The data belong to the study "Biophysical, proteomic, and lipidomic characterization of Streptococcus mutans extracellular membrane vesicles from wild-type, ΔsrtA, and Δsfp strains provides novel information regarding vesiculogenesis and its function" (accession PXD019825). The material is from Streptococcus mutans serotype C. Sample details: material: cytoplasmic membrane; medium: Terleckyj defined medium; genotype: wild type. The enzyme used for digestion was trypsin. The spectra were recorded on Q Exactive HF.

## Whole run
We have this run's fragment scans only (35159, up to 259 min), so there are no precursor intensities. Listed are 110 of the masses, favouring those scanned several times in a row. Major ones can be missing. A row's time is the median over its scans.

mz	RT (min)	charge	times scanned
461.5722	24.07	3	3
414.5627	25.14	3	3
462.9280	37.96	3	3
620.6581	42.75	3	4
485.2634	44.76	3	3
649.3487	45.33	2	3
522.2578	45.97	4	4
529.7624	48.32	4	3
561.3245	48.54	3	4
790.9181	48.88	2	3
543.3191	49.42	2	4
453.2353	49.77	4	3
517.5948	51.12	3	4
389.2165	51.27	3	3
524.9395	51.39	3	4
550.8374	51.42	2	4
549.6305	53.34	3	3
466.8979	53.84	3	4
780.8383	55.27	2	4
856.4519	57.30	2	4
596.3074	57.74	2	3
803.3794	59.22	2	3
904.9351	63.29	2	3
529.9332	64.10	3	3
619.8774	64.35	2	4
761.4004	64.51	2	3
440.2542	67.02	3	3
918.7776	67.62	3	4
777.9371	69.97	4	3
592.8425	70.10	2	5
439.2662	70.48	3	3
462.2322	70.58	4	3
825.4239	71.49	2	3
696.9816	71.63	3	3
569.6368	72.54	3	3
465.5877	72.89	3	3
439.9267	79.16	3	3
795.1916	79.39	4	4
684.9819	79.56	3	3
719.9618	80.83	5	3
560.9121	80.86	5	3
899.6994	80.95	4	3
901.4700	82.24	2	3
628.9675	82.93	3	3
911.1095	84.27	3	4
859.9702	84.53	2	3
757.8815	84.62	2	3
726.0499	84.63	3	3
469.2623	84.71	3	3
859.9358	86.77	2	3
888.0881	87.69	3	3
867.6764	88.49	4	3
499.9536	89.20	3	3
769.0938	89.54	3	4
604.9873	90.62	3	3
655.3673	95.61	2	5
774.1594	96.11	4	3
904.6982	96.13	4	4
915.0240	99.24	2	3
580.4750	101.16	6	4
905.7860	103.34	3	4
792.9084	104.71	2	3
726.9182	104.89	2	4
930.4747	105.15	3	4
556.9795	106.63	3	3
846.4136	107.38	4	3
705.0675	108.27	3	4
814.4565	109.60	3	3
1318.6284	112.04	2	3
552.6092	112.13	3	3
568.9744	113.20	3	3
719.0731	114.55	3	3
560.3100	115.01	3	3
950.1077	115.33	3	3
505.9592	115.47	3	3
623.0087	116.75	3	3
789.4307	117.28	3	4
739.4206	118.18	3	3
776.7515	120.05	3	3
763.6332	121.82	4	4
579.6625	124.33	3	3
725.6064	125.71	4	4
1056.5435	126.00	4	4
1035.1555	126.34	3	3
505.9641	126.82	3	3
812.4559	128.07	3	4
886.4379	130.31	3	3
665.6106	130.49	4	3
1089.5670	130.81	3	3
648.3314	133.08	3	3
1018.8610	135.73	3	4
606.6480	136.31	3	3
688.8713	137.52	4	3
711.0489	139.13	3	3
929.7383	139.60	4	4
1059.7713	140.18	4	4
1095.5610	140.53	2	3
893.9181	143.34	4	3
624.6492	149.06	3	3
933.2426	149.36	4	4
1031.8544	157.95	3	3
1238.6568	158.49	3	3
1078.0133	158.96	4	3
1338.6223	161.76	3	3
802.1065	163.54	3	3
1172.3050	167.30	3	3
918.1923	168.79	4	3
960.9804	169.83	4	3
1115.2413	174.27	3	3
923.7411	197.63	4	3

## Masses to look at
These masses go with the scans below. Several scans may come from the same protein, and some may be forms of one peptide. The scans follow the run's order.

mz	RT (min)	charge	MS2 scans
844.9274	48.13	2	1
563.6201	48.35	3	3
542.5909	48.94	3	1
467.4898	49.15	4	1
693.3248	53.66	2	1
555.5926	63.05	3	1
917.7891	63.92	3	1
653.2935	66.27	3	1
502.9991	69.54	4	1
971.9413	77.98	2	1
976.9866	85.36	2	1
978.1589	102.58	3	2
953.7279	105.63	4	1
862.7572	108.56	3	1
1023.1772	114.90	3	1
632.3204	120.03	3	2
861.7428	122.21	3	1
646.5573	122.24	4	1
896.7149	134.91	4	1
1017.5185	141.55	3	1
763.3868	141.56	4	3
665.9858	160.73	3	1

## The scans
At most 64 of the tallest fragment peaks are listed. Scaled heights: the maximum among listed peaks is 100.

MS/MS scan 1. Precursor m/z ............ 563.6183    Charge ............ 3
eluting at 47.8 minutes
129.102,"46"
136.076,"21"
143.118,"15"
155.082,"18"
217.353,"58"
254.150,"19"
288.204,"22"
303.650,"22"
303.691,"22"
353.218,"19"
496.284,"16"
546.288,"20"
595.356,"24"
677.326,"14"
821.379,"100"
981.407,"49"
Interpretation: NKPGVVLC(cam)GSMEELR
Certainty: 0.99
Not ruled out: none found
Source protein: YrdC-like domain-containing protein (SMU_1377c, Q8DTG7)
Peak identities:
129.102,"46" n/a
136.076,"21" n/a
143.118,"15" n/a
155.082,"18" int. PG
217.353,"58" n/a
254.150,"19" int. PGV
288.204,"22" y2
303.650,"22" n/a
303.691,"22" n/a
353.218,"19" int. PGVV
496.284,"16" b5
546.288,"20" y4
595.356,"24" b6
677.326,"14" y5
821.379,"100" y7
981.407,"49" y8

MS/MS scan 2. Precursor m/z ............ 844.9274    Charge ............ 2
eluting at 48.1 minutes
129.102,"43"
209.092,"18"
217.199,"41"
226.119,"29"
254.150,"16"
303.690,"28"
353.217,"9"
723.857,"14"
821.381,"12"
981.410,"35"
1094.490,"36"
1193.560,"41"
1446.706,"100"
Interpretation: NKPGVVLC(cam)GSMEELR
Certainty: 0.90
Not ruled out: none found
Source protein: YrdC-like domain-containing protein (SMU_1377c, Q8DTG7)
Peak identities:
129.102,"43" n/a
209.092,"18" n/a
217.199,"41" n/a
226.119,"29" b2-NH3
254.150,"16" int. PGV
303.690,"28" n/a
353.217,"9" int. PGVV
723.857,"14" y13²⁺
821.381,"12" y7
981.410,"35" y8
1094.490,"36" y9
1193.560,"41" y10
1446.706,"100" y13

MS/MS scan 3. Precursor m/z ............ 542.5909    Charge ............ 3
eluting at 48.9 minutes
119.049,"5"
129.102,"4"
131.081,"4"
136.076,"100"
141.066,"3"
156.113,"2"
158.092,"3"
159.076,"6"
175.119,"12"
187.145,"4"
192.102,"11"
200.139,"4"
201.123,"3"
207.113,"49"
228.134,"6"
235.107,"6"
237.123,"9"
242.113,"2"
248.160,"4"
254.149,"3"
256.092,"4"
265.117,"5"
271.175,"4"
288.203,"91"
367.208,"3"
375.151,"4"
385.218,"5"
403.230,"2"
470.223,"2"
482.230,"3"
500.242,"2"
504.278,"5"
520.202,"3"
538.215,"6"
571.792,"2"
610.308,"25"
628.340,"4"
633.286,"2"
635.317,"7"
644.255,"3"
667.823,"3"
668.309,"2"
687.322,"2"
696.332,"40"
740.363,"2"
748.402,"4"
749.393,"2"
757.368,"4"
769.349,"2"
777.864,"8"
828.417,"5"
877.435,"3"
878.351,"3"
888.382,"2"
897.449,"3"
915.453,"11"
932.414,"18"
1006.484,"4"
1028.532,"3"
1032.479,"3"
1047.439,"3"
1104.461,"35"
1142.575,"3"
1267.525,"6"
Interpretation: AYGDGREELMTDIR
Certainty: 0.99
Not ruled out: none found
Source protein: YrdC-like domain-containing protein (SMU_1377c, Q8DTG7)
Peak identities:
119.049,"5" n/a
129.102,"4" n/a
131.081,"4" n/a
136.076,"100" Y immonium
141.066,"3" n/a
156.113,"2" n/a
158.092,"3" y1-NH3
159.076,"6" n/a
175.119,"12" y1
187.145,"4" n/a
192.102,"11" n/a
200.139,"4" n/a
201.123,"3" n/a
207.113,"49" a2
228.134,"6" n/a
235.107,"6" b2
237.123,"9" n/a
242.113,"2" n/a
248.160,"4" n/a
254.149,"3" n/a
256.092,"4" n/a
265.117,"5" n/a
271.175,"4" y2-NH3
288.203,"91" y2
367.208,"3" n/a
375.151,"4" n/a
385.218,"5" y3-H2O
403.230,"2" y3
470.223,"2" n/a
482.230,"3" n/a
500.242,"2" n/a
504.278,"5" y4
520.202,"3" n/a
538.215,"6" n/a
571.792,"2" n/a
610.308,"25" y10²⁺
628.340,"4" n/a
633.286,"2" n/a
635.317,"7" y5
644.255,"3" n/a
667.823,"3" y11²⁺
668.309,"2" n/a
687.322,"2" y12-H2O²⁺
696.332,"40" y12²⁺
740.363,"2" n/a
748.402,"4" y6
749.393,"2" n/a
757.368,"4" n/a
769.349,"2" y13-NH3²⁺
777.864,"8" y13²⁺
828.417,"5" n/a
877.435,"3" y7
878.351,"3" n/a
888.382,"2" n/a
897.449,"3" n/a
915.453,"11" n/a
932.414,"18" n/a
1006.484,"4" y8
1028.532,"3" n/a
1032.479,"3" n/a
1047.439,"3" n/a
1104.461,"35" n/a
1142.575,"3" n/a
1267.525,"6" n/a
Probable co-eluting peptide: YTGTDLTGTLNLSAEKDHTK (4+, m/z 542.02): 248.160 -> y2, 265.117 -> b2, 500.242 -> y4, 538.215 -> b5, 628.340 -> y5, 828.417 -> y7, 915.453 -> y8, 1028.532 -> y9, 1142.575 -> y10

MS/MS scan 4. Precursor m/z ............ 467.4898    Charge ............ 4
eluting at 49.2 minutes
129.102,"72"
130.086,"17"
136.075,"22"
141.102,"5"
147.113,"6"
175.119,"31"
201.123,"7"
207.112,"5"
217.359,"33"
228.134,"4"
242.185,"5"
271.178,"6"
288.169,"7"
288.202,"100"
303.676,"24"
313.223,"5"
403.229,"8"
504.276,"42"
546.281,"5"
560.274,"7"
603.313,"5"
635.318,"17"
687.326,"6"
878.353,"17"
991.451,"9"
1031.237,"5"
Compared with scan 3, this peptide measures about 241.18 Da heavier. Recurring here: scan 3's y1, y2, y3, y4 and y5.
Interpretation: LKAYGDGREELMTDIR
Certainty: 0.99
Not ruled out: none found
Source protein: YrdC-like domain-containing protein (SMU_1377c, Q8DTG7)
Peak identities:
129.102,"72" n/a
130.086,"17" n/a
136.075,"22" Y immonium
141.102,"5" n/a
147.113,"6" n/a
175.119,"31" y1
201.123,"7" n/a
207.112,"5" n/a
217.359,"33" n/a
228.134,"4" n/a
242.185,"5" b2
271.178,"6" y2-NH3
288.169,"7" n/a
288.202,"100" y2
303.676,"24" n/a
313.223,"5" b3
403.229,"8" y3
504.276,"42" y4
546.281,"5" n/a
560.274,"7" b10²⁺
603.313,"5" n/a
635.318,"17" y5
687.326,"6" y12-H2O²⁺
878.353,"17" n/a
991.451,"9" n/a
1031.237,"5" n/a

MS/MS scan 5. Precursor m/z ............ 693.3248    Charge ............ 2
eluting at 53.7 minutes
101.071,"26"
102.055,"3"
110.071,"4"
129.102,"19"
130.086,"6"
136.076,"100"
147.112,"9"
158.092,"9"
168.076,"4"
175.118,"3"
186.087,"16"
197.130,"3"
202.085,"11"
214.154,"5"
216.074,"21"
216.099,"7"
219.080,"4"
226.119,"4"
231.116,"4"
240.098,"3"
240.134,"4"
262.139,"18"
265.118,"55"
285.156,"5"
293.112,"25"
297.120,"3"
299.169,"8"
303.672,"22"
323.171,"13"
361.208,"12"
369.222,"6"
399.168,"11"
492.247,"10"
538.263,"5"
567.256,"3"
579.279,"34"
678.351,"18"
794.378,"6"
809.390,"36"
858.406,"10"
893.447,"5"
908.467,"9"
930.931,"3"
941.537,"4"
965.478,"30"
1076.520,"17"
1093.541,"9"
Interpretation: YEQGVMVSMVDK
Certainty: 0.99
Not ruled out: none found
Source protein: YrdC-like domain-containing protein (SMU_1377c, Q8DTG7)
Peak identities:
101.071,"26" Q immonium
102.055,"3" E immonium
110.071,"4" n/a
129.102,"19" y1-H2O
130.086,"6" y1-NH3
136.076,"100" Y immonium
147.112,"9" y1
158.092,"9" int. QG-CO
168.076,"4" n/a
175.118,"3" n/a
186.087,"16" int. QG
197.130,"3" n/a
202.085,"11" n/a
214.154,"5" n/a
216.074,"21" n/a
216.099,"7" n/a
219.080,"4" int. SM
226.119,"4" n/a
231.116,"4" int. VM
240.098,"3" n/a
240.134,"4" n/a
262.139,"18" y2
265.118,"55" a2
285.156,"5" int. QGV
293.112,"25" b2
297.120,"3" n/a
299.169,"8" n/a
303.672,"22" n/a
323.171,"13" n/a
361.208,"12" y3
369.222,"6" n/a
399.168,"11" n/a
492.247,"10" y4
538.263,"5" y10-H2O²⁺
567.256,"3" n/a
579.279,"34" y5
678.351,"18" y6
794.378,"6" n/a
809.390,"36" y7
858.406,"10" n/a
893.447,"5" n/a
908.467,"9" y8
930.931,"3" n/a
941.537,"4" n/a
965.478,"30" y9
1076.520,"17" y10-NH3
1093.541,"9" y10

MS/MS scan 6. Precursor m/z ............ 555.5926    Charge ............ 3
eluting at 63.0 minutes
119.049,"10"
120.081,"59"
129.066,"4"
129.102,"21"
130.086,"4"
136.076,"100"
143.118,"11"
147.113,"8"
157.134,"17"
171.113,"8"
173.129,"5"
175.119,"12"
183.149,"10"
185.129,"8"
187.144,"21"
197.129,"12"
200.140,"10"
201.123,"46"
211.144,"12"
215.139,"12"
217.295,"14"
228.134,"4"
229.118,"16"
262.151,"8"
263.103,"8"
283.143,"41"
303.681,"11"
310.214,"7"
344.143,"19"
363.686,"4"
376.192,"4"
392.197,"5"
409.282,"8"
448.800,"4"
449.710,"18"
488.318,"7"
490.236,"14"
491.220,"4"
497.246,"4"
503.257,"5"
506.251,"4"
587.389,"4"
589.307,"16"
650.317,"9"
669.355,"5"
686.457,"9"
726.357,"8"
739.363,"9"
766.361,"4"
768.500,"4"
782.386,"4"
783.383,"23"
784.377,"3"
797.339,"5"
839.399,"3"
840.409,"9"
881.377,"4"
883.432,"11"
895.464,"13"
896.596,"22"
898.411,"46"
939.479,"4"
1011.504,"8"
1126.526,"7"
Interpretation: YFDLDIN(deam)GHVNNSR
Certainty: 0.99
Not ruled out: none found
Source protein: Acyl-[acyl-carrier-protein] thioesterase (IGS65_001560, A0AAX1K3G6)
Peak identities:
119.049,"10" n/a
120.081,"59" F immonium
129.066,"4" n/a
129.102,"21" n/a
130.086,"4" n/a
136.076,"100" Y immonium
143.118,"11" n/a
147.113,"8" n/a
157.134,"17" n/a
171.113,"8" n/a
173.129,"5" n/a
175.119,"12" y1
183.149,"10" n/a
185.129,"8" n/a
187.144,"21" n/a
197.129,"12" n/a
200.140,"10" n/a
201.123,"46" int. DL-CO
211.144,"12" n/a
215.139,"12" n/a
217.295,"14" n/a
228.134,"4" n/a
229.118,"16" int. DL
262.151,"8" y2
263.103,"8" int. FD
283.143,"41" a2
303.681,"11" n/a
310.214,"7" n/a
344.143,"19" int. DLD
363.686,"4" y6²⁺
376.192,"4" y3
392.197,"5" y7²⁺
409.282,"8" n/a
448.800,"4" n/a
449.710,"18" y8²⁺
488.318,"7" n/a
490.236,"14" y4
491.220,"4" n/a
497.246,"4" y9-H2O²⁺
503.257,"5" n/a
506.251,"4" y9²⁺
587.389,"4" n/a
589.307,"16" y5
650.317,"9" n/a
669.355,"5" n/a
686.457,"9" n/a
726.357,"8" y6
739.363,"9" n/a
766.361,"4" y7-NH3
768.500,"4" n/a
782.386,"4" n/a
783.383,"23" y7
784.377,"3" n/a
797.339,"5" n/a
839.399,"3" n/a
840.409,"9" n/a
881.377,"4" y8-NH3
883.432,"11" n/a
895.464,"13" n/a
896.596,"22" n/a
898.411,"46" y8
939.479,"4" n/a
1011.504,"8" y9
1126.526,"7" y10

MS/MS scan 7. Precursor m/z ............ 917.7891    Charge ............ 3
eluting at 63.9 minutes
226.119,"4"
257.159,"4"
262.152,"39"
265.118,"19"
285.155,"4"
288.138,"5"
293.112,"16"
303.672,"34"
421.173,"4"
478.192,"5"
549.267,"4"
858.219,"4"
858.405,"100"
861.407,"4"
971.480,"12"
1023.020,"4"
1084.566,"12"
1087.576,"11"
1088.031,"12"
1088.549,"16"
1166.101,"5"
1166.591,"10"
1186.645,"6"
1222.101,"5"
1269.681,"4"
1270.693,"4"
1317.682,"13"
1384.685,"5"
Interpretation: YEQGVMVSMVDKDGKLIPQQGADSR
Certainty: 0.90
Not ruled out: none found
Source protein: YrdC-like domain-containing protein (SMU_1377c, Q8DTG7)
Peak identities:
226.119,"4" int. PQ
257.159,"4" n/a
262.152,"39" y2
265.118,"19" a2
285.155,"4" int. QGV
288.138,"5" int. GVM
293.112,"16" b2
303.672,"34" n/a
421.173,"4" b3
478.192,"5" b4
549.267,"4" n/a
858.219,"4" n/a
858.405,"100" y8
861.407,"4" n/a
971.480,"12" y9
1023.020,"4" n/a
1084.566,"12" y10
1087.576,"11" n/a
1088.031,"12" y20²⁺
1088.549,"16" n/a
1166.101,"5" y22²⁺
1166.591,"10" n/a
1186.645,"6" n/a
1222.101,"5" n/a
1269.681,"4" y12
1270.693,"4" y12 iso1
1317.682,"13" n/a
1384.685,"5" n/a

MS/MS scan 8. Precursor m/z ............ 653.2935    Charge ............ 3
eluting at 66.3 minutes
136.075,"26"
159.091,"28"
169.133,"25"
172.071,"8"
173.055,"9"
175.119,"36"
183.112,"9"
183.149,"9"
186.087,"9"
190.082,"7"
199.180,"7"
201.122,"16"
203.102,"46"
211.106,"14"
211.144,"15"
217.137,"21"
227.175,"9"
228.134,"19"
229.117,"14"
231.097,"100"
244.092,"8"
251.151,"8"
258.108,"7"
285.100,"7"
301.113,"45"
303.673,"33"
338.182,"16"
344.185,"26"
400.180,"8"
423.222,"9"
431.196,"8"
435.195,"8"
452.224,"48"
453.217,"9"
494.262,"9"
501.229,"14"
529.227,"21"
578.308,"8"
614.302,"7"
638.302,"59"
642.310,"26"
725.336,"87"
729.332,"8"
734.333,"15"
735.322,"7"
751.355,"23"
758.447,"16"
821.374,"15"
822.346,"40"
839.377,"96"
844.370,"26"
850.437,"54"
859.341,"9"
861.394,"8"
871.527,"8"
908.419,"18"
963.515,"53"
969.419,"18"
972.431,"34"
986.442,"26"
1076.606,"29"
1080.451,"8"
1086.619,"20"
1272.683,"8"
Interpretation: IMM(ox)HLSDQFNSWNYR
Certainty: 0.65
Not ruled out: IM(ox)MHLSDQFNSWNYR (0.35)
Source protein: YrdC-like domain-containing protein (SMU_1377c, Q8DTG7)
Peak identities (best match):
136.075,"26" Y immonium
159.091,"28" W immonium
169.133,"25" n/a
172.071,"8" n/a
173.055,"9" n/a
175.119,"36" y1
183.112,"9" int. LS-H2O
183.149,"9" n/a
186.087,"9" n/a
190.082,"7" n/a
199.180,"7" n/a
201.122,"16" int. LS
203.102,"46" n/a
211.106,"14" n/a
211.144,"15" n/a
217.137,"21" a2
227.175,"9" n/a
228.134,"19" n/a
229.117,"14" n/a
231.097,"100" n/a
244.092,"8" int. DQ
251.151,"8" int. HL
258.108,"7" n/a
285.100,"7" int. M(ox)H
301.113,"45" n/a
303.673,"33" n/a
338.182,"16" y2
344.185,"26" n/a
400.180,"8" n/a
423.222,"9" n/a
431.196,"8" n/a
435.195,"8" y3-NH3
452.224,"48" y3
453.217,"9" n/a
494.262,"9" n/a
501.229,"14" a4
529.227,"21" b4
578.308,"8" b5-CH4SO
614.302,"7" n/a
638.302,"59" y4
642.310,"26" b5
725.336,"87" y5
729.332,"8" b6
734.333,"15" n/a
735.322,"7" n/a
751.355,"23" n/a
758.447,"16" n/a
821.374,"15" y6-H2O
822.346,"40" y6-NH3
839.377,"96" y6
844.370,"26" b7
850.437,"54" n/a
859.341,"9" n/a
861.394,"8" n/a
871.527,"8" n/a
908.419,"18" n/a
963.515,"53" n/a
969.419,"18" y7-NH3
972.431,"34" b8
986.442,"26" y7
1076.606,"29" n/a
1080.451,"8" n/a
1086.619,"20" n/a
1272.683,"8" n/a

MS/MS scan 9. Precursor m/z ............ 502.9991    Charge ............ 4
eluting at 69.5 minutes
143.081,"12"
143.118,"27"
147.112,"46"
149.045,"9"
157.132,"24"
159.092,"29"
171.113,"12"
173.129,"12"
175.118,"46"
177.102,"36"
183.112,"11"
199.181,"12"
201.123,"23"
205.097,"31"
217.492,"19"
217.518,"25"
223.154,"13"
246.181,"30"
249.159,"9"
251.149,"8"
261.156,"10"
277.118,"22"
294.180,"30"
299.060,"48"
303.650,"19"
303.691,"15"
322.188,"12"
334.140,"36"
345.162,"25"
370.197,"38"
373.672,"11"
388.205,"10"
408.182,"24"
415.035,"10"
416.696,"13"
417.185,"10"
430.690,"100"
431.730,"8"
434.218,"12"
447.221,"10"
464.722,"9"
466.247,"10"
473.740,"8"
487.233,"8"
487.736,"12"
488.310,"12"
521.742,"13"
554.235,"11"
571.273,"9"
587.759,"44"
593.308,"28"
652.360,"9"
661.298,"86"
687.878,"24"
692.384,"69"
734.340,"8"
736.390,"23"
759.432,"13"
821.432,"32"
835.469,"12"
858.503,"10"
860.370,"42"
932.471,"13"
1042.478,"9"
Interpretation: HIHWDGNLSQEGFEIVK
Certainty: 0.90
Not ruled out: none found
Source protein: YrdC-like domain-containing protein (SMU_1377c, Q8DTG7)
Peak identities:
143.081,"12" n/a
143.118,"27" n/a
147.112,"46" y1
149.045,"9" n/a
157.132,"24" n/a
159.092,"29" W immonium
171.113,"12" n/a
173.129,"12" n/a
175.118,"46" n/a
177.102,"36" n/a
183.112,"11" n/a
199.181,"12" n/a
201.123,"23" n/a
205.097,"31" n/a
217.492,"19" n/a
217.518,"25" n/a
223.154,"13" a2
246.181,"30" y2
249.159,"9" n/a
251.149,"8" b2
261.156,"10" n/a
277.118,"22" n/a
294.180,"30" n/a
299.060,"48" n/a
303.650,"19" n/a
303.691,"15" n/a
322.188,"12" n/a
334.140,"36" int. EGF
345.162,"25" b5²⁺
370.197,"38" b3-H2O
373.672,"11" b6²⁺
388.205,"10" b3
408.182,"24" n/a
415.035,"10" n/a
416.696,"13" n/a
417.185,"10" n/a
430.690,"100" b7²⁺
431.730,"8" n/a
434.218,"12" n/a
447.221,"10" int. GFEI
464.722,"9" n/a
466.247,"10" y8-H2O²⁺
473.740,"8" n/a
487.233,"8" b8²⁺
487.736,"12" n/a
488.310,"12" y4
521.742,"13" b9-H2O²⁺
554.235,"11" n/a
571.273,"9" n/a
587.759,"44" n/a
593.308,"28" n/a
652.360,"9" n/a
661.298,"86" n/a
687.878,"24" n/a
692.384,"69" y6
734.340,"8" n/a
736.390,"23" n/a
759.432,"13" n/a
821.432,"32" y7
835.469,"12" n/a
858.503,"10" n/a
860.370,"42" b7
932.471,"13" y8-NH3
1042.478,"9" b9-H2O

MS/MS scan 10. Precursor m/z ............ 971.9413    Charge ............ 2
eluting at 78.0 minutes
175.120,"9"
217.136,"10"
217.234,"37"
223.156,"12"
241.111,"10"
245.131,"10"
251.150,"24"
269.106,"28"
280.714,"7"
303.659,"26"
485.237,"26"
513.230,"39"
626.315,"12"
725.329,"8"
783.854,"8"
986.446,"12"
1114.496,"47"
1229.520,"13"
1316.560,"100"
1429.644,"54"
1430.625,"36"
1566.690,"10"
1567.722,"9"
Interpretation: IMMHLSDQFNSWNYR picked at isotope +1
Certainty: 0.99
Not ruled out: none found
Source protein: YrdC-like domain-containing protein (SMU_1377c, Q8DTG7)
Peak identities:
175.120,"9" y1
217.136,"10" a2
217.234,"37" n/a
223.156,"12" int. HL-CO
241.111,"10" int. MH-CO
245.131,"10" b2
251.150,"24" int. HL
269.106,"28" int. MH
280.714,"7" n/a
303.659,"26" n/a
485.237,"26" a4
513.230,"39" b4
626.315,"12" b5
725.329,"8" y5
783.854,"8" y12²⁺
986.446,"12" y7
1114.496,"47" y8
1229.520,"13" y9
1316.560,"100" y10
1429.644,"54" y11
1430.625,"36" n/a
1566.690,"10" y12
1567.722,"9" n/a

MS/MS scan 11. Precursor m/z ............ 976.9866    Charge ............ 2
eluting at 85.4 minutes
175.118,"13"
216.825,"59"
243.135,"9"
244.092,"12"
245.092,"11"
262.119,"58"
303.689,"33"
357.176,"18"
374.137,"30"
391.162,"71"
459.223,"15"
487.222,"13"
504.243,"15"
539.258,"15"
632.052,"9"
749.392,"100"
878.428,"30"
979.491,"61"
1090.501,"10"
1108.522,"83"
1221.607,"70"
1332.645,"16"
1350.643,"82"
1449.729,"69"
Interpretation: FNEIVEIETEPISYNR
Certainty: 0.99
Not ruled out: none found
Source protein: Acyl-[acyl-carrier-protein] thioesterase (IGS65_001560, A0AAX1K3G6)
Peak identities:
175.118,"13" y1
216.825,"59" n/a
243.135,"9" int. EI
244.092,"12" int. NE
245.092,"11" b2-NH3
262.119,"58" b2
303.689,"33" n/a
357.176,"18" int. NEI
374.137,"30" b3-NH3
391.162,"71" b3
459.223,"15" n/a
487.222,"13" b4-NH3
504.243,"15" b4
539.258,"15" y4
632.052,"9" n/a
749.392,"100" y6
878.428,"30" y7
979.491,"61" y8
1090.501,"10" y9-H2O
1108.522,"83" y9
1221.607,"70" y10
1332.645,"16" y11-H2O
1350.643,"82" y11
1449.729,"69" y12

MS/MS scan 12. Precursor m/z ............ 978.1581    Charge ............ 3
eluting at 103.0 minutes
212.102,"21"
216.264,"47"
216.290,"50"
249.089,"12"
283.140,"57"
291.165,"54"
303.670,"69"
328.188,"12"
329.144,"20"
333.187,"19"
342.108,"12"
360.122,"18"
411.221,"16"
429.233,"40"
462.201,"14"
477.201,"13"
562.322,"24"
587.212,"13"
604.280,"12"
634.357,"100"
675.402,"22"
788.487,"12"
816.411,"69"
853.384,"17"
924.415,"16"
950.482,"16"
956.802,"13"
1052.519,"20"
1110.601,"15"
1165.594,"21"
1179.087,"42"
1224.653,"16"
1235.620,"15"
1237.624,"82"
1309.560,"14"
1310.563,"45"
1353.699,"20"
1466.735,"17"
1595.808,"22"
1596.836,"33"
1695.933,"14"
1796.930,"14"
Interpretation: VVETMPNAM(ox)FTVELENGHQILATVSGK picked at isotope +1
Certainty: 0.50
Not ruled out: VVETM(ox)PN(deam)AMFTVELENGHQILATVSGK (0.20); VVETM(ox)PNAMFTVELENGHQILATVSGK picked at isotope +1 (0.10); VVETM(ox)PNAMFTVELEN(deam)GHQILATVSGK (0.10)
Source protein: Translation initiation factor IF-1 (infA, Q8DS34)
Peak identities (best match):
212.102,"21" n/a
216.264,"47" n/a
216.290,"50" n/a
249.089,"12" n/a
283.140,"57" int. PNA
291.165,"54" y3
303.670,"69" n/a
328.188,"12" b3
329.144,"20" n/a
333.187,"19" n/a
342.108,"12" n/a
360.122,"18" n/a
411.221,"16" b4-H2O
429.233,"40" b4
462.201,"14" n/a
477.201,"13" n/a
562.322,"24" y6
587.212,"13" n/a
604.280,"12" n/a
634.357,"100" n/a
675.402,"22" y7
788.487,"12" y8
816.411,"69" n/a
853.384,"17" n/a
924.415,"16" n/a
950.482,"16" n/a
956.802,"13" n/a
1052.519,"20" n/a
1110.601,"15" n/a
1165.594,"21" n/a
1179.087,"42" n/a
1224.653,"16" y12
1235.620,"15" n/a
1237.624,"82" n/a
1309.560,"14" n/a
1310.563,"45" n/a
1353.699,"20" y13
1466.735,"17" n/a
1595.808,"22" y15
1596.836,"33" n/a
1695.933,"14" n/a
1796.930,"14" n/a

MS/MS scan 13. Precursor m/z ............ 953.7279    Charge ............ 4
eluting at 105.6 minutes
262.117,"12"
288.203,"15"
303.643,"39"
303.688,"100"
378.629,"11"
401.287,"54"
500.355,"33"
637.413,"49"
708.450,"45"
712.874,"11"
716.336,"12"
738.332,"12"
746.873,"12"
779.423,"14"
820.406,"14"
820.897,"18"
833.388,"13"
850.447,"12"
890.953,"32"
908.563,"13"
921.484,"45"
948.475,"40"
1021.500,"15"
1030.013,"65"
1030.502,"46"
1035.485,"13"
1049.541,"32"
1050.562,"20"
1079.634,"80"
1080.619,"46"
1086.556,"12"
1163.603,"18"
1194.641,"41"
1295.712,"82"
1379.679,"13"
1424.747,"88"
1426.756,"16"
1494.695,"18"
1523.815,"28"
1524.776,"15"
Interpretation: no reliable match

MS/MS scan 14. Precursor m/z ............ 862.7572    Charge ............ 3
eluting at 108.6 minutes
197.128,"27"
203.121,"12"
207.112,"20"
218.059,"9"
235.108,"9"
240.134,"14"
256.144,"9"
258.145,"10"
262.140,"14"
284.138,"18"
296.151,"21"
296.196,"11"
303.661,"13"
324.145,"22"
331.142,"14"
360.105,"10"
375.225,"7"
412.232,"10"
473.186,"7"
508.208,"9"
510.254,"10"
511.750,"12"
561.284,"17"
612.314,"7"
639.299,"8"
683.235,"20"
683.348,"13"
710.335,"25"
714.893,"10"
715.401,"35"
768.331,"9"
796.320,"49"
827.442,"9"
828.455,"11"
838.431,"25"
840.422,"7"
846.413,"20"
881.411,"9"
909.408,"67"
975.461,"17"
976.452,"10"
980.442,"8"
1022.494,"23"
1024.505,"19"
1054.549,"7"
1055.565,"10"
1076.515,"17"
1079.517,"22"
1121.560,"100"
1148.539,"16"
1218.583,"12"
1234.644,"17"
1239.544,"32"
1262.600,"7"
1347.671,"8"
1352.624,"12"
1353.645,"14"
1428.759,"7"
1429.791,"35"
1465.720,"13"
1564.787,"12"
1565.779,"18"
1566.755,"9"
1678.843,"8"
Interpretation: HWDEDILLGC(cam)ILPWKAEAYEK
Certainty: 0.99
Not ruled out: none found
Source protein: YrdC-like domain-containing protein (SMU_1377c, Q8DTG7)
Peak identities:
197.128,"27" n/a
203.121,"12" n/a
207.112,"20" int. AY-CO
218.059,"9" int. GC(cam)
235.108,"9" int. AY
240.134,"14" n/a
256.144,"9" int. PW-CO
258.145,"10" y2-H2O
262.140,"14" n/a
284.138,"18" int. PW
296.151,"21" a2
296.196,"11" n/a
303.661,"13" n/a
324.145,"22" b2
331.142,"14" int. LGC(cam)
360.105,"10" int. DED
375.225,"7" n/a
412.232,"10" int. PWK
473.186,"7" int. DEDI
508.208,"9" n/a
510.254,"10" y4
511.750,"12" b8²⁺
561.284,"17" y9²⁺
612.314,"7" int. PWKAE
639.299,"8" y5
683.235,"20" b5
683.348,"13" int. PWKAEA
710.335,"25" y6
714.893,"10" n/a
715.401,"35" n/a
768.331,"9" a6
796.320,"49" b6
827.442,"9" n/a
828.455,"11" n/a
838.431,"25" y7
840.422,"7" n/a
846.413,"20" n/a
881.411,"9" a7
909.408,"67" b7
975.461,"17" n/a
976.452,"10" n/a
980.442,"8" n/a
1022.494,"23" b8
1024.505,"19" y8
1054.549,"7" n/a
1055.565,"10" n/a
1076.515,"17" n/a
1079.517,"22" b9
1121.560,"100" y9
1148.539,"16" n/a
1218.583,"12" n/a
1234.644,"17" y10
1239.544,"32" b10
1262.600,"7" n/a
1347.671,"8" n/a
1352.624,"12" b11
1353.645,"14" n/a
1428.759,"7" n/a
1429.791,"35" n/a
1465.720,"13" b12
1564.787,"12" y13
1565.779,"18" y13 iso1
1566.755,"9" n/a
1678.843,"8" n/a

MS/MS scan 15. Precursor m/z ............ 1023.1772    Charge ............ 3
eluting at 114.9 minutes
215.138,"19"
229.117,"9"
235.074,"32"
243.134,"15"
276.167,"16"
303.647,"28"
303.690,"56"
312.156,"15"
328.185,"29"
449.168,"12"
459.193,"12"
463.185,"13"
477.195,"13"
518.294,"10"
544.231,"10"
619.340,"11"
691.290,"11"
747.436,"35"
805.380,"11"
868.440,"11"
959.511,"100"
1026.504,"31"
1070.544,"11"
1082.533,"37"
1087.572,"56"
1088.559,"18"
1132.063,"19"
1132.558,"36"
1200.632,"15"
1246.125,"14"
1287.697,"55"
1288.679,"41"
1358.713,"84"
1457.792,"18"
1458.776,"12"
Interpretation: IESM(ox)VDLVIEADDYVASIQPDKTIETR picked at isotope +1
Certainty: 0.99
Not ruled out: none found
Source protein: YrdC-like domain-containing protein (SMU_1377c, Q8DTG7)
Peak identities:
215.138,"19" a2
229.117,"9" int. DL
235.074,"32" int. SM(ox)
243.134,"15" b2
276.167,"16" y2
303.647,"28" n/a
303.690,"56" n/a
312.156,"15" b3-H2O
328.185,"29" int. VDL
449.168,"12" int. SM(ox)VD
459.193,"12" b4-H2O
463.185,"13" int. ESM(ox)V
477.195,"13" b4
518.294,"10" y4
544.231,"10" n/a
619.340,"11" y5
691.290,"11" b6
747.436,"35" y6
805.380,"11" n/a
868.440,"11" y15²⁺
959.511,"100" y8
1026.504,"31" n/a
1070.544,"11" y9-NH3
1082.533,"37" y19²⁺
1087.572,"56" y9
1088.559,"18" n/a
1132.063,"19" y20²⁺
1132.558,"36" y20²⁺ iso1
1200.632,"15" n/a
1246.125,"14" y22²⁺
1287.697,"55" y11
1288.679,"41" n/a
1358.713,"84" y12
1457.792,"18" y13
1458.776,"12" n/a

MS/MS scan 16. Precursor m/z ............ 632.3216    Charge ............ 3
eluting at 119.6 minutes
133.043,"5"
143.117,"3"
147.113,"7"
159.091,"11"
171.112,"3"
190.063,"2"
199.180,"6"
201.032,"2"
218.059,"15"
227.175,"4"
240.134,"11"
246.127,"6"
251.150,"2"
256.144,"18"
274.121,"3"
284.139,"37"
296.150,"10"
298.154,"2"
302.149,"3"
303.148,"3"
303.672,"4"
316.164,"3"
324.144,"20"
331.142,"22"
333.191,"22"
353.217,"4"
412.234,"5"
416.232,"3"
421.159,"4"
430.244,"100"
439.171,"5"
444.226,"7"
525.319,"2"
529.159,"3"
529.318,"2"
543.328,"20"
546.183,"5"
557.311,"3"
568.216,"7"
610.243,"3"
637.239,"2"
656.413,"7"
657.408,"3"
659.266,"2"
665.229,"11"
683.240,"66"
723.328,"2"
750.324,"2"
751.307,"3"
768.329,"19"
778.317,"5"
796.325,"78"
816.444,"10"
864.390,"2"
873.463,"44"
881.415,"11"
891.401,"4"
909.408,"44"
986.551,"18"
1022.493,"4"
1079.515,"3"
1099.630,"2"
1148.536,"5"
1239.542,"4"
Relative to scan 14, the neutral mass is about 691.31 Da lighter. Shared peaks include that scan's b2, b5, b6, b7, b8, b9 and b10. Shifted by that mass: that scan's y8 to 333.191 (y2 here), y9 to 430.244 (y3 here), y10 to 543.328 (y4 here), y13 to 873.463 (y7 here).
Interpretation: HWDEDILLGC(cam)ILPWK
Certainty: 0.99
Not ruled out: none found
Source protein: YrdC-like domain-containing protein (SMU_1377c, Q8DTG7)
Peak identities:
133.043,"5" C(cam) immonium
143.117,"3" int. LG-CO
147.113,"7" y1
159.091,"11" W immonium
171.112,"3" int. LG
190.063,"2" int. GC(cam)-CO
199.180,"6" int. IL-CO
201.032,"2" n/a
218.059,"15" int. GC(cam)
227.175,"4" int. IL
240.134,"11" n/a
246.127,"6" int. C(cam)I-CO
251.150,"2" n/a
256.144,"18" int. PW-CO
274.121,"3" int. C(cam)I
284.139,"37" int. PW
296.150,"10" a2
298.154,"2" n/a
302.149,"3" n/a
303.148,"3" n/a
303.672,"4" n/a
316.164,"3" y2-NH3
324.144,"20" b2
331.142,"22" int. LGC(cam)
333.191,"22" y2
353.217,"4" n/a
412.234,"5" y3-H2O
416.232,"3" n/a
421.159,"4" b3-H2O
430.244,"100" y3
439.171,"5" b3
444.226,"7" int. LLGC(cam)
525.319,"2" y4-H2O
529.159,"3" n/a
529.318,"2" n/a
543.328,"20" y4
546.183,"5" int. WDED
557.311,"3" n/a
568.216,"7" b4
610.243,"3" n/a
637.239,"2" n/a
656.413,"7" y5
657.408,"3" n/a
659.266,"2" n/a
665.229,"11" b5-H2O
683.240,"66" b5
723.328,"2" n/a
750.324,"2" n/a
751.307,"3" n/a
768.329,"19" a6
778.317,"5" b6-H2O
796.325,"78" b6
816.444,"10" y6
864.390,"2" n/a
873.463,"44" y7
881.415,"11" a7
891.401,"4" b7-H2O
909.408,"44" b7
986.551,"18" y8
1022.493,"4" b8
1079.515,"3" b9
1099.630,"2" y9
1148.536,"5" n/a
1239.542,"4" b10

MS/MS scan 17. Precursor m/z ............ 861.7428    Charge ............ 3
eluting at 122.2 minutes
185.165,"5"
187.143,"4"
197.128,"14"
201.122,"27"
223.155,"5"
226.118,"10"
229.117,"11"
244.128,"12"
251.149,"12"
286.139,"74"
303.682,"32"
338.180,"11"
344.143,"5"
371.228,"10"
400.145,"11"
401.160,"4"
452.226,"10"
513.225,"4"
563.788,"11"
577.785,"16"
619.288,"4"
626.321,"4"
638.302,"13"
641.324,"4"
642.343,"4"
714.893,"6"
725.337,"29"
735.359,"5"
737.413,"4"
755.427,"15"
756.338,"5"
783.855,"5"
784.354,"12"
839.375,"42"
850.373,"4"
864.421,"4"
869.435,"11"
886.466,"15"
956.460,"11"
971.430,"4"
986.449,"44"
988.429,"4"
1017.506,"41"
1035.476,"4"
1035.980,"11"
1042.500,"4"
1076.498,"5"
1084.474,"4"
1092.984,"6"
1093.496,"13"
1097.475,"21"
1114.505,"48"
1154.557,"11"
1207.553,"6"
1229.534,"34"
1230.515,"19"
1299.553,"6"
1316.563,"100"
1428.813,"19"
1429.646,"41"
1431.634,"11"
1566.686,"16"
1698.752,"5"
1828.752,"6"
Interpretation: GLDIDKIMMHLSDQFNSWNYR
Certainty: 0.99
Not ruled out: none found
Source protein: YrdC-like domain-containing protein (SMU_1377c, Q8DTG7)
Peak identities:
185.165,"5" n/a
187.143,"4" n/a
197.128,"14" n/a
201.122,"27" int. LS
223.155,"5" int. HL-CO
226.118,"10" n/a
229.117,"11" int. LD
244.128,"12" int. DK
251.149,"12" int. HL
286.139,"74" b3
303.682,"32" n/a
338.180,"11" y2
344.143,"5" int. DID
371.228,"10" n/a
400.145,"11" int. MMH
401.160,"4" n/a
452.226,"10" y3
513.225,"4" n/a
563.788,"11" n/a
577.785,"16" b10²⁺
619.288,"4" n/a
626.321,"4" n/a
638.302,"13" y4
641.324,"4" n/a
642.343,"4" b6
714.893,"6" n/a
725.337,"29" y5
735.359,"5" b13²⁺
737.413,"4" b7-H2O
755.427,"15" b7
756.338,"5" n/a
783.855,"5" y12²⁺
784.354,"12" n/a
839.375,"42" y6
850.373,"4" n/a
864.421,"4" n/a
869.435,"11" b8-NH3
886.466,"15" b8
956.460,"11" n/a
971.430,"4" y15²⁺
986.449,"44" y7
988.429,"4" n/a
1017.506,"41" b9
1035.476,"4" y16²⁺
1035.980,"11" n/a
1042.500,"4" n/a
1076.498,"5" n/a
1084.474,"4" y17-NH3²⁺
1092.984,"6" y17²⁺
1093.496,"13" n/a
1097.475,"21" y8-NH3
1114.505,"48" y8
1154.557,"11" b10
1207.553,"6" n/a
1229.534,"34" y9
1230.515,"19" n/a
1299.553,"6" n/a
1316.563,"100" y10
1428.813,"19" n/a
1429.646,"41" y11
1431.634,"11" n/a
1566.686,"16" y12
1698.752,"5" n/a
1828.752,"6" n/a

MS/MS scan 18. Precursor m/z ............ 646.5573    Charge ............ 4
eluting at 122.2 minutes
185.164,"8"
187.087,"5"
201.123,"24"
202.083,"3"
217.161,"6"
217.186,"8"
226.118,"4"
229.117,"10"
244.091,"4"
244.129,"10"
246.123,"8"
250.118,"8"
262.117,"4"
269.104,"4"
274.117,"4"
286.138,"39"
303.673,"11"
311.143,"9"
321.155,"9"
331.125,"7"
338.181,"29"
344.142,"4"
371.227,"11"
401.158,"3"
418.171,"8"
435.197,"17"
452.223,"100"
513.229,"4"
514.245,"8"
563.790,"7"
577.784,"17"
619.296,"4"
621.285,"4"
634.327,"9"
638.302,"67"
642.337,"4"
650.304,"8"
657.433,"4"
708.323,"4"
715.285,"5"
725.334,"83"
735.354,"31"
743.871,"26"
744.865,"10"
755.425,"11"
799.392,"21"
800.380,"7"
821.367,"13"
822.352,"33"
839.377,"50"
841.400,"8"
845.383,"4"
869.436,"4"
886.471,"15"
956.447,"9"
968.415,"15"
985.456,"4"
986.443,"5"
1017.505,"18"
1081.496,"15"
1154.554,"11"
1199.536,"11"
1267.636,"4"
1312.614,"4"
Same neutral mass as scan 17, in a different charge state and at about the same time. Recurring here: scan 17's b10²⁺, b13²⁺, y2, y3, y4, y5, y6 and y7.
Interpretation: GLDIDKIMMHLSDQFNSWNYR
Certainty: 0.99
Not ruled out: none found
Source protein: YrdC-like domain-containing protein (SMU_1377c, Q8DTG7)
Peak identities:
185.164,"8" n/a
187.087,"5" n/a
201.123,"24" int. LS
202.083,"3" int. NS
217.161,"6" n/a
217.186,"8" n/a
226.118,"4" n/a
229.117,"10" int. LD
244.091,"4" int. DQ
244.129,"10" int. DK
246.123,"8" int. SW-CO
250.118,"8" n/a
262.117,"4" int. FN
269.104,"4" int. MH
274.117,"4" int. SW
286.138,"39" b3
303.673,"11" n/a
311.143,"9" y4-NH3²⁺
321.155,"9" y2-NH3
331.125,"7" int. SDQ
338.181,"29" y2
344.142,"4" int. DID
371.227,"11" n/a
401.158,"3" n/a
418.171,"8" n/a
435.197,"17" y3-NH3
452.223,"100" y3
513.229,"4" int. IMMH
514.245,"8" b5
563.790,"7" n/a
577.784,"17" b10²⁺
619.296,"4" n/a
621.285,"4" n/a
634.327,"9" b11²⁺
638.302,"67" y4
642.337,"4" b6
650.304,"8" n/a
657.433,"4" n/a
708.323,"4" n/a
715.285,"5" n/a
725.334,"83" y5
735.354,"31" b13²⁺
743.871,"26" n/a
744.865,"10" n/a
755.425,"11" b7
799.392,"21" b14²⁺
800.380,"7" n/a
821.367,"13" y6-H2O
822.352,"33" y6-NH3
839.377,"50" y6
841.400,"8" n/a
845.383,"4" n/a
869.436,"4" b8-NH3
886.471,"15" b8
956.447,"9" n/a
968.415,"15" n/a
985.456,"4" n/a
986.443,"5" y7
1017.505,"18" b9
1081.496,"15" n/a
1154.554,"11" b10
1199.536,"11" n/a
1267.636,"4" b11
1312.614,"4" n/a

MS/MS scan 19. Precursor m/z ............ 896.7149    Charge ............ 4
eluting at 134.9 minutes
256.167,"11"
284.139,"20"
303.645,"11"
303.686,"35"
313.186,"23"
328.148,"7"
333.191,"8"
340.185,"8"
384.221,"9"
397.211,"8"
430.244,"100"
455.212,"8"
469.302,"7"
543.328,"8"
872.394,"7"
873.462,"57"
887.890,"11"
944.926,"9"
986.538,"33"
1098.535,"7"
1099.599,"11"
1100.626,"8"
Compared with scan 16, this peptide measures about 1688.89 Da heavier. Shared peaks include scan 16's y2, y3, y4, y7 and y8.
Interpretation: ALAQLTPEIDAFYQKHWDEDILLGC(cam)ILPWK
Certainty: 0.60
Not ruled out: none found
Source protein: YrdC-like domain-containing protein (SMU_1377c, Q8DTG7), if the peptide is right
Peak identities:
256.167,"11" b3
284.139,"20" int. PW
303.645,"11" n/a
303.686,"35" n/a
313.186,"23" int. LAQ
328.148,"7" int. TPE
333.191,"8" y2
340.185,"8" int. PEI
384.221,"9" b4
397.211,"8" n/a
430.244,"100" y3
455.212,"8" int. PEID
469.302,"7" n/a
543.328,"8" y4
872.394,"7" n/a
873.462,"57" y7
887.890,"11" n/a
944.926,"9" n/a
986.538,"33" y8
1098.535,"7" n/a
1099.599,"11" n/a
1100.626,"8" n/a

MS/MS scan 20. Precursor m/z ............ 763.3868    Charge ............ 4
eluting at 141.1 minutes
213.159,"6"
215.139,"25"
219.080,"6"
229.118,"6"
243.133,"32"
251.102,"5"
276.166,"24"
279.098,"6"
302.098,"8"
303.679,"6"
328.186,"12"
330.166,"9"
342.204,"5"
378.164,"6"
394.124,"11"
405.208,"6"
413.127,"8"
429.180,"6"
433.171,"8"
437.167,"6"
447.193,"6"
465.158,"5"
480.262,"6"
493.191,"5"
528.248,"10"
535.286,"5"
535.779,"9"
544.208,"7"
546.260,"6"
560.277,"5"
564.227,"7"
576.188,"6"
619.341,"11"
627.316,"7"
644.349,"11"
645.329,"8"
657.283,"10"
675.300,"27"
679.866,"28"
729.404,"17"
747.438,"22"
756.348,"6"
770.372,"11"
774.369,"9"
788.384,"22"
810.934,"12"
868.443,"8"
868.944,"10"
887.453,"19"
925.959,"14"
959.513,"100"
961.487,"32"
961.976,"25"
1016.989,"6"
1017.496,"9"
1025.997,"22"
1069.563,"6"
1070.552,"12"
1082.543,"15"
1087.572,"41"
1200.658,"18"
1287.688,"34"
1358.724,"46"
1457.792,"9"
Interpretation: IESMVDLVIEADDYVASIQPDKTIETR
Certainty: 0.99
Not ruled out: none found
Source protein: YrdC-like domain-containing protein (SMU_1377c, Q8DTG7)
Peak identities:
213.159,"6" int. LV
215.139,"25" a2
219.080,"6" int. SM
229.118,"6" int. DL
243.133,"32" b2
251.102,"5" int. DY-CO
276.166,"24" y2
279.098,"6" int. DY
302.098,"8" int. ADD
303.679,"6" n/a
328.186,"12" int. VDL
330.166,"9" b3
342.204,"5" int. VIE
378.164,"6" int. DYV
394.124,"11" int. DDY
405.208,"6" y3
413.127,"8" n/a
429.180,"6" n/a
433.171,"8" n/a
437.167,"6" n/a
447.193,"6" int. ESMV
465.158,"5" int. ADDY
480.262,"6" y8²⁺
493.191,"5" int. DDYV
528.248,"10" n/a
535.286,"5" y9-H2O²⁺
535.779,"9" y9-NH3²⁺
544.208,"7" n/a
546.260,"6" n/a
560.277,"5" b5
564.227,"7" n/a
576.188,"6" n/a
619.341,"11" y5
627.316,"7" n/a
644.349,"11" y11²⁺
645.329,"8" n/a
657.283,"10" b6-H2O
675.300,"27" b6
679.866,"28" y12²⁺
729.404,"17" y13²⁺
747.438,"22" y6
756.348,"6" n/a
770.372,"11" b7-H2O
774.369,"9" n/a
788.384,"22" b7
810.934,"12" y14²⁺
868.443,"8" y15²⁺
868.944,"10" y15²⁺ iso1
887.453,"19" b8
925.959,"14" y16²⁺
959.513,"100" y8
961.487,"32" y17²⁺
961.976,"25" n/a
1016.989,"6" y18-H2O²⁺
1017.496,"9" y18-NH3²⁺
1025.997,"22" y18²⁺
1069.563,"6" y9-H2O
1070.552,"12" y9-NH3
1082.543,"15" y19²⁺
1087.572,"41" y9
1200.658,"18" y10
1287.688,"34" y11
1358.724,"46" y12
1457.792,"9" y13

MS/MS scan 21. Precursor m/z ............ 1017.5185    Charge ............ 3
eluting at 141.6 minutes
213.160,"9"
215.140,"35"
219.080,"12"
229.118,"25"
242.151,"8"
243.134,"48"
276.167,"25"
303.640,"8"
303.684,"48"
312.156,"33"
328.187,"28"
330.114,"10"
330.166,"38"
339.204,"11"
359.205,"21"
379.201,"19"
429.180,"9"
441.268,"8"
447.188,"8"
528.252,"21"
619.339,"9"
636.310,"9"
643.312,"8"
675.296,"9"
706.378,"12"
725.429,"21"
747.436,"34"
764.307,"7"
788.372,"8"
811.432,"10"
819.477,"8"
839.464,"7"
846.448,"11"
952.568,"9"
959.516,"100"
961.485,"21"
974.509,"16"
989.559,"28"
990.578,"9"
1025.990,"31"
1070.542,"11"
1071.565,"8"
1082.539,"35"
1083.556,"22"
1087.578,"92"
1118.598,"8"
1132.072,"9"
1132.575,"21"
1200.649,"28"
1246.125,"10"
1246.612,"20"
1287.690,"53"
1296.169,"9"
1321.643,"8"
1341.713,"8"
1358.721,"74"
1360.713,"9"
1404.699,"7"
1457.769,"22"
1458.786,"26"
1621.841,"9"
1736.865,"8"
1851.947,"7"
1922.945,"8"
Same neutral mass as scan 20, in a different charge state and at about the same time. Shared peaks include scan 20's y9, y10, y11, y12, y13, y17²⁺, y18²⁺ and y19²⁺.
Interpretation: IESMVDLVIEADDYVASIQPDKTIETR
Certainty: 0.90
Not ruled out: none found
Source protein: YrdC-like domain-containing protein (SMU_1377c, Q8DTG7)
Peak identities:
213.160,"9" int. LV
215.140,"35" a2
219.080,"12" int. SM
229.118,"25" int. DL
242.151,"8" int. IQ
243.134,"48" b2
276.167,"25" y2
303.640,"8" n/a
303.684,"48" n/a
312.156,"33" b3-H2O
328.187,"28" int. VDL
330.114,"10" n/a
330.166,"38" b3
339.204,"11" int. IQP
359.205,"21" n/a
379.201,"19" n/a
429.180,"9" n/a
441.268,"8" int. DLVI
447.188,"8" int. ESMV
528.252,"21" n/a
619.339,"9" y5
636.310,"9" n/a
643.312,"8" n/a
675.296,"9" b6
706.378,"12" n/a
725.429,"21" n/a
747.436,"34" y6
764.307,"7" n/a
788.372,"8" b7
811.432,"10" n/a
819.477,"8" n/a
839.464,"7" n/a
846.448,"11" n/a
952.568,"9" n/a
959.516,"100" y8
961.485,"21" y17²⁺
974.509,"16" n/a
989.559,"28" n/a
990.578,"9" n/a
1025.990,"31" y18²⁺
1070.542,"11" y9-NH3
1071.565,"8" n/a
1082.539,"35" y19²⁺
1083.556,"22" n/a
1087.578,"92" y9
1118.598,"8" n/a
1132.072,"9" y20²⁺
1132.575,"21" y20²⁺ iso1
1200.649,"28" y10
1246.125,"10" y22²⁺
1246.612,"20" n/a
1287.690,"53" y11
1296.169,"9" n/a
1321.643,"8" n/a
1341.713,"8" y12-NH3
1358.721,"74" y12
1360.713,"9" n/a
1404.699,"7" y25²⁺
1457.769,"22" y13
1458.786,"26" n/a
1621.841,"9" n/a
1736.865,"8" n/a
1851.947,"7" n/a
1922.945,"8" n/a

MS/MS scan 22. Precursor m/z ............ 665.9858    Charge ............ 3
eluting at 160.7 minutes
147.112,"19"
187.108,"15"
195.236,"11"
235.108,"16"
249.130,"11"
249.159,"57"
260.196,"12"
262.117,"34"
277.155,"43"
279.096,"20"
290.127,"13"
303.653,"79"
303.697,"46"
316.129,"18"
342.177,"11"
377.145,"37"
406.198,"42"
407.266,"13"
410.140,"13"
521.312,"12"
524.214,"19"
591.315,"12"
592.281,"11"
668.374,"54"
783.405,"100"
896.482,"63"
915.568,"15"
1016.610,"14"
Interpretation: YLEWMYDVLDFNFLK
Certainty: 0.90
Not ruled out: none found
Source protein: Acyl-[acyl-carrier-protein] thioesterase (IGS65_001560, A0AAX1K3G6)
Peak identities:
147.112,"19" y1
187.108,"15" n/a
195.236,"11" n/a
235.108,"16" n/a
249.130,"11" n/a
249.159,"57" a2
260.196,"12" y2
262.117,"34" int. FN
277.155,"43" b2
279.096,"20" int. YD
290.127,"13" n/a
303.653,"79" n/a
303.697,"46" n/a
316.129,"18" int. EW
342.177,"11" n/a
377.145,"37" int. DFN
406.198,"42" b3
407.266,"13" y3
410.140,"13" int. MYD
521.312,"12" y4
524.214,"19" int. DFNF
591.315,"12" n/a
592.281,"11" b4
668.374,"54" y5
783.405,"100" y6
896.482,"63" y7
915.568,"15" n/a
1016.610,"14" n/a

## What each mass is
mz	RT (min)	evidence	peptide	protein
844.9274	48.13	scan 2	NKPGVVLC(cam)GSMEELR	YrdC-like domain-containing protein (Q8DTG7)
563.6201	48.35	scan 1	NKPGVVLC(cam)GSMEELR	YrdC-like domain-containing protein (Q8DTG7)
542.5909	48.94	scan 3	AYGDGREELMTDIR	YrdC-like domain-containing protein (Q8DTG7)
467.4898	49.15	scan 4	LKAYGDGREELMTDIR	YrdC-like domain-containing protein (Q8DTG7)
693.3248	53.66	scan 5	YEQGVMVSMVDK	YrdC-like domain-containing protein (Q8DTG7)
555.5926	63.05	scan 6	YFDLDIN(deam)GHVNNSR	Acyl-[acyl-carrier-protein] thioesterase (A0AAX1K3G6)
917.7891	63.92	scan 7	YEQGVMVSMVDKDGKLIPQQGADSR	YrdC-like domain-containing protein (Q8DTG7)
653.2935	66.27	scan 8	IMM(ox)HLSDQFNSWNYR (site uncertain)	YrdC-like domain-containing protein (Q8DTG7)
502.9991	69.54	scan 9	HIHWDGNLSQEGFEIVK	YrdC-like domain-containing protein (Q8DTG7)
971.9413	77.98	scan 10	IMMHLSDQFNSWNYR picked at isotope +1	YrdC-like domain-containing protein (Q8DTG7)
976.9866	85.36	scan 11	FNEIVEIETEPISYNR	Acyl-[acyl-carrier-protein] thioesterase (A0AAX1K3G6)
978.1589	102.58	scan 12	VVETMPNAM(ox)FTVELENGHQILATVSGK picked at isotope +1 (modification uncertain)	infA
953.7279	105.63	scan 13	unknown	-
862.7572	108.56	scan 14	HWDEDILLGC(cam)ILPWKAEAYEK	YrdC-like domain-containing protein (Q8DTG7)
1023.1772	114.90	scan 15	IESM(ox)VDLVIEADDYVASIQPDKTIETR picked at isotope +1	YrdC-like domain-containing protein (Q8DTG7)
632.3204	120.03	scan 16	HWDEDILLGC(cam)ILPWK	YrdC-like domain-containing protein (Q8DTG7)
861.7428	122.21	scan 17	GLDIDKIMMHLSDQFNSWNYR	YrdC-like domain-containing protein (Q8DTG7)
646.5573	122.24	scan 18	GLDIDKIMMHLSDQFNSWNYR	YrdC-like domain-containing protein (Q8DTG7)
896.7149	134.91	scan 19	ALAQLTPEIDAFYQKHWDEDILLGC(cam)ILPWK (uncertain)	YrdC-like domain-containing protein (Q8DTG7), if the peptide is right
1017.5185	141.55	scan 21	IESMVDLVIEADDYVASIQPDKTIETR	YrdC-like domain-containing protein (Q8DTG7)
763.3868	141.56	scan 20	IESMVDLVIEADDYVASIQPDKTIETR	YrdC-like domain-containing protein (Q8DTG7)
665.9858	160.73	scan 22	YLEWMYDVLDFNFLK	Acyl-[acyl-carrier-protein] thioesterase (A0AAX1K3G6)

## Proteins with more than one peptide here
- Scans 1, 2, 3, 4, 5, 7, 8, 9, 10, 14, 15, 16, 17, 18, 20 and 21: 11 peptides of YrdC-like domain-containing protein (SMU_1377c, Q8DTG7). These scans cover residues 4-20, 56-70, 86-122, 173-224 and 236-256 of its 261 residues. Scan 19 may belong here too.
- Scans 6, 11 and 22: 3 peptides of Acyl-[acyl-carrier-protein] thioesterase (IGS65_001560, A0AAX1K3G6). These scans cover residues 72-87 and 161-189 of its 242 residues.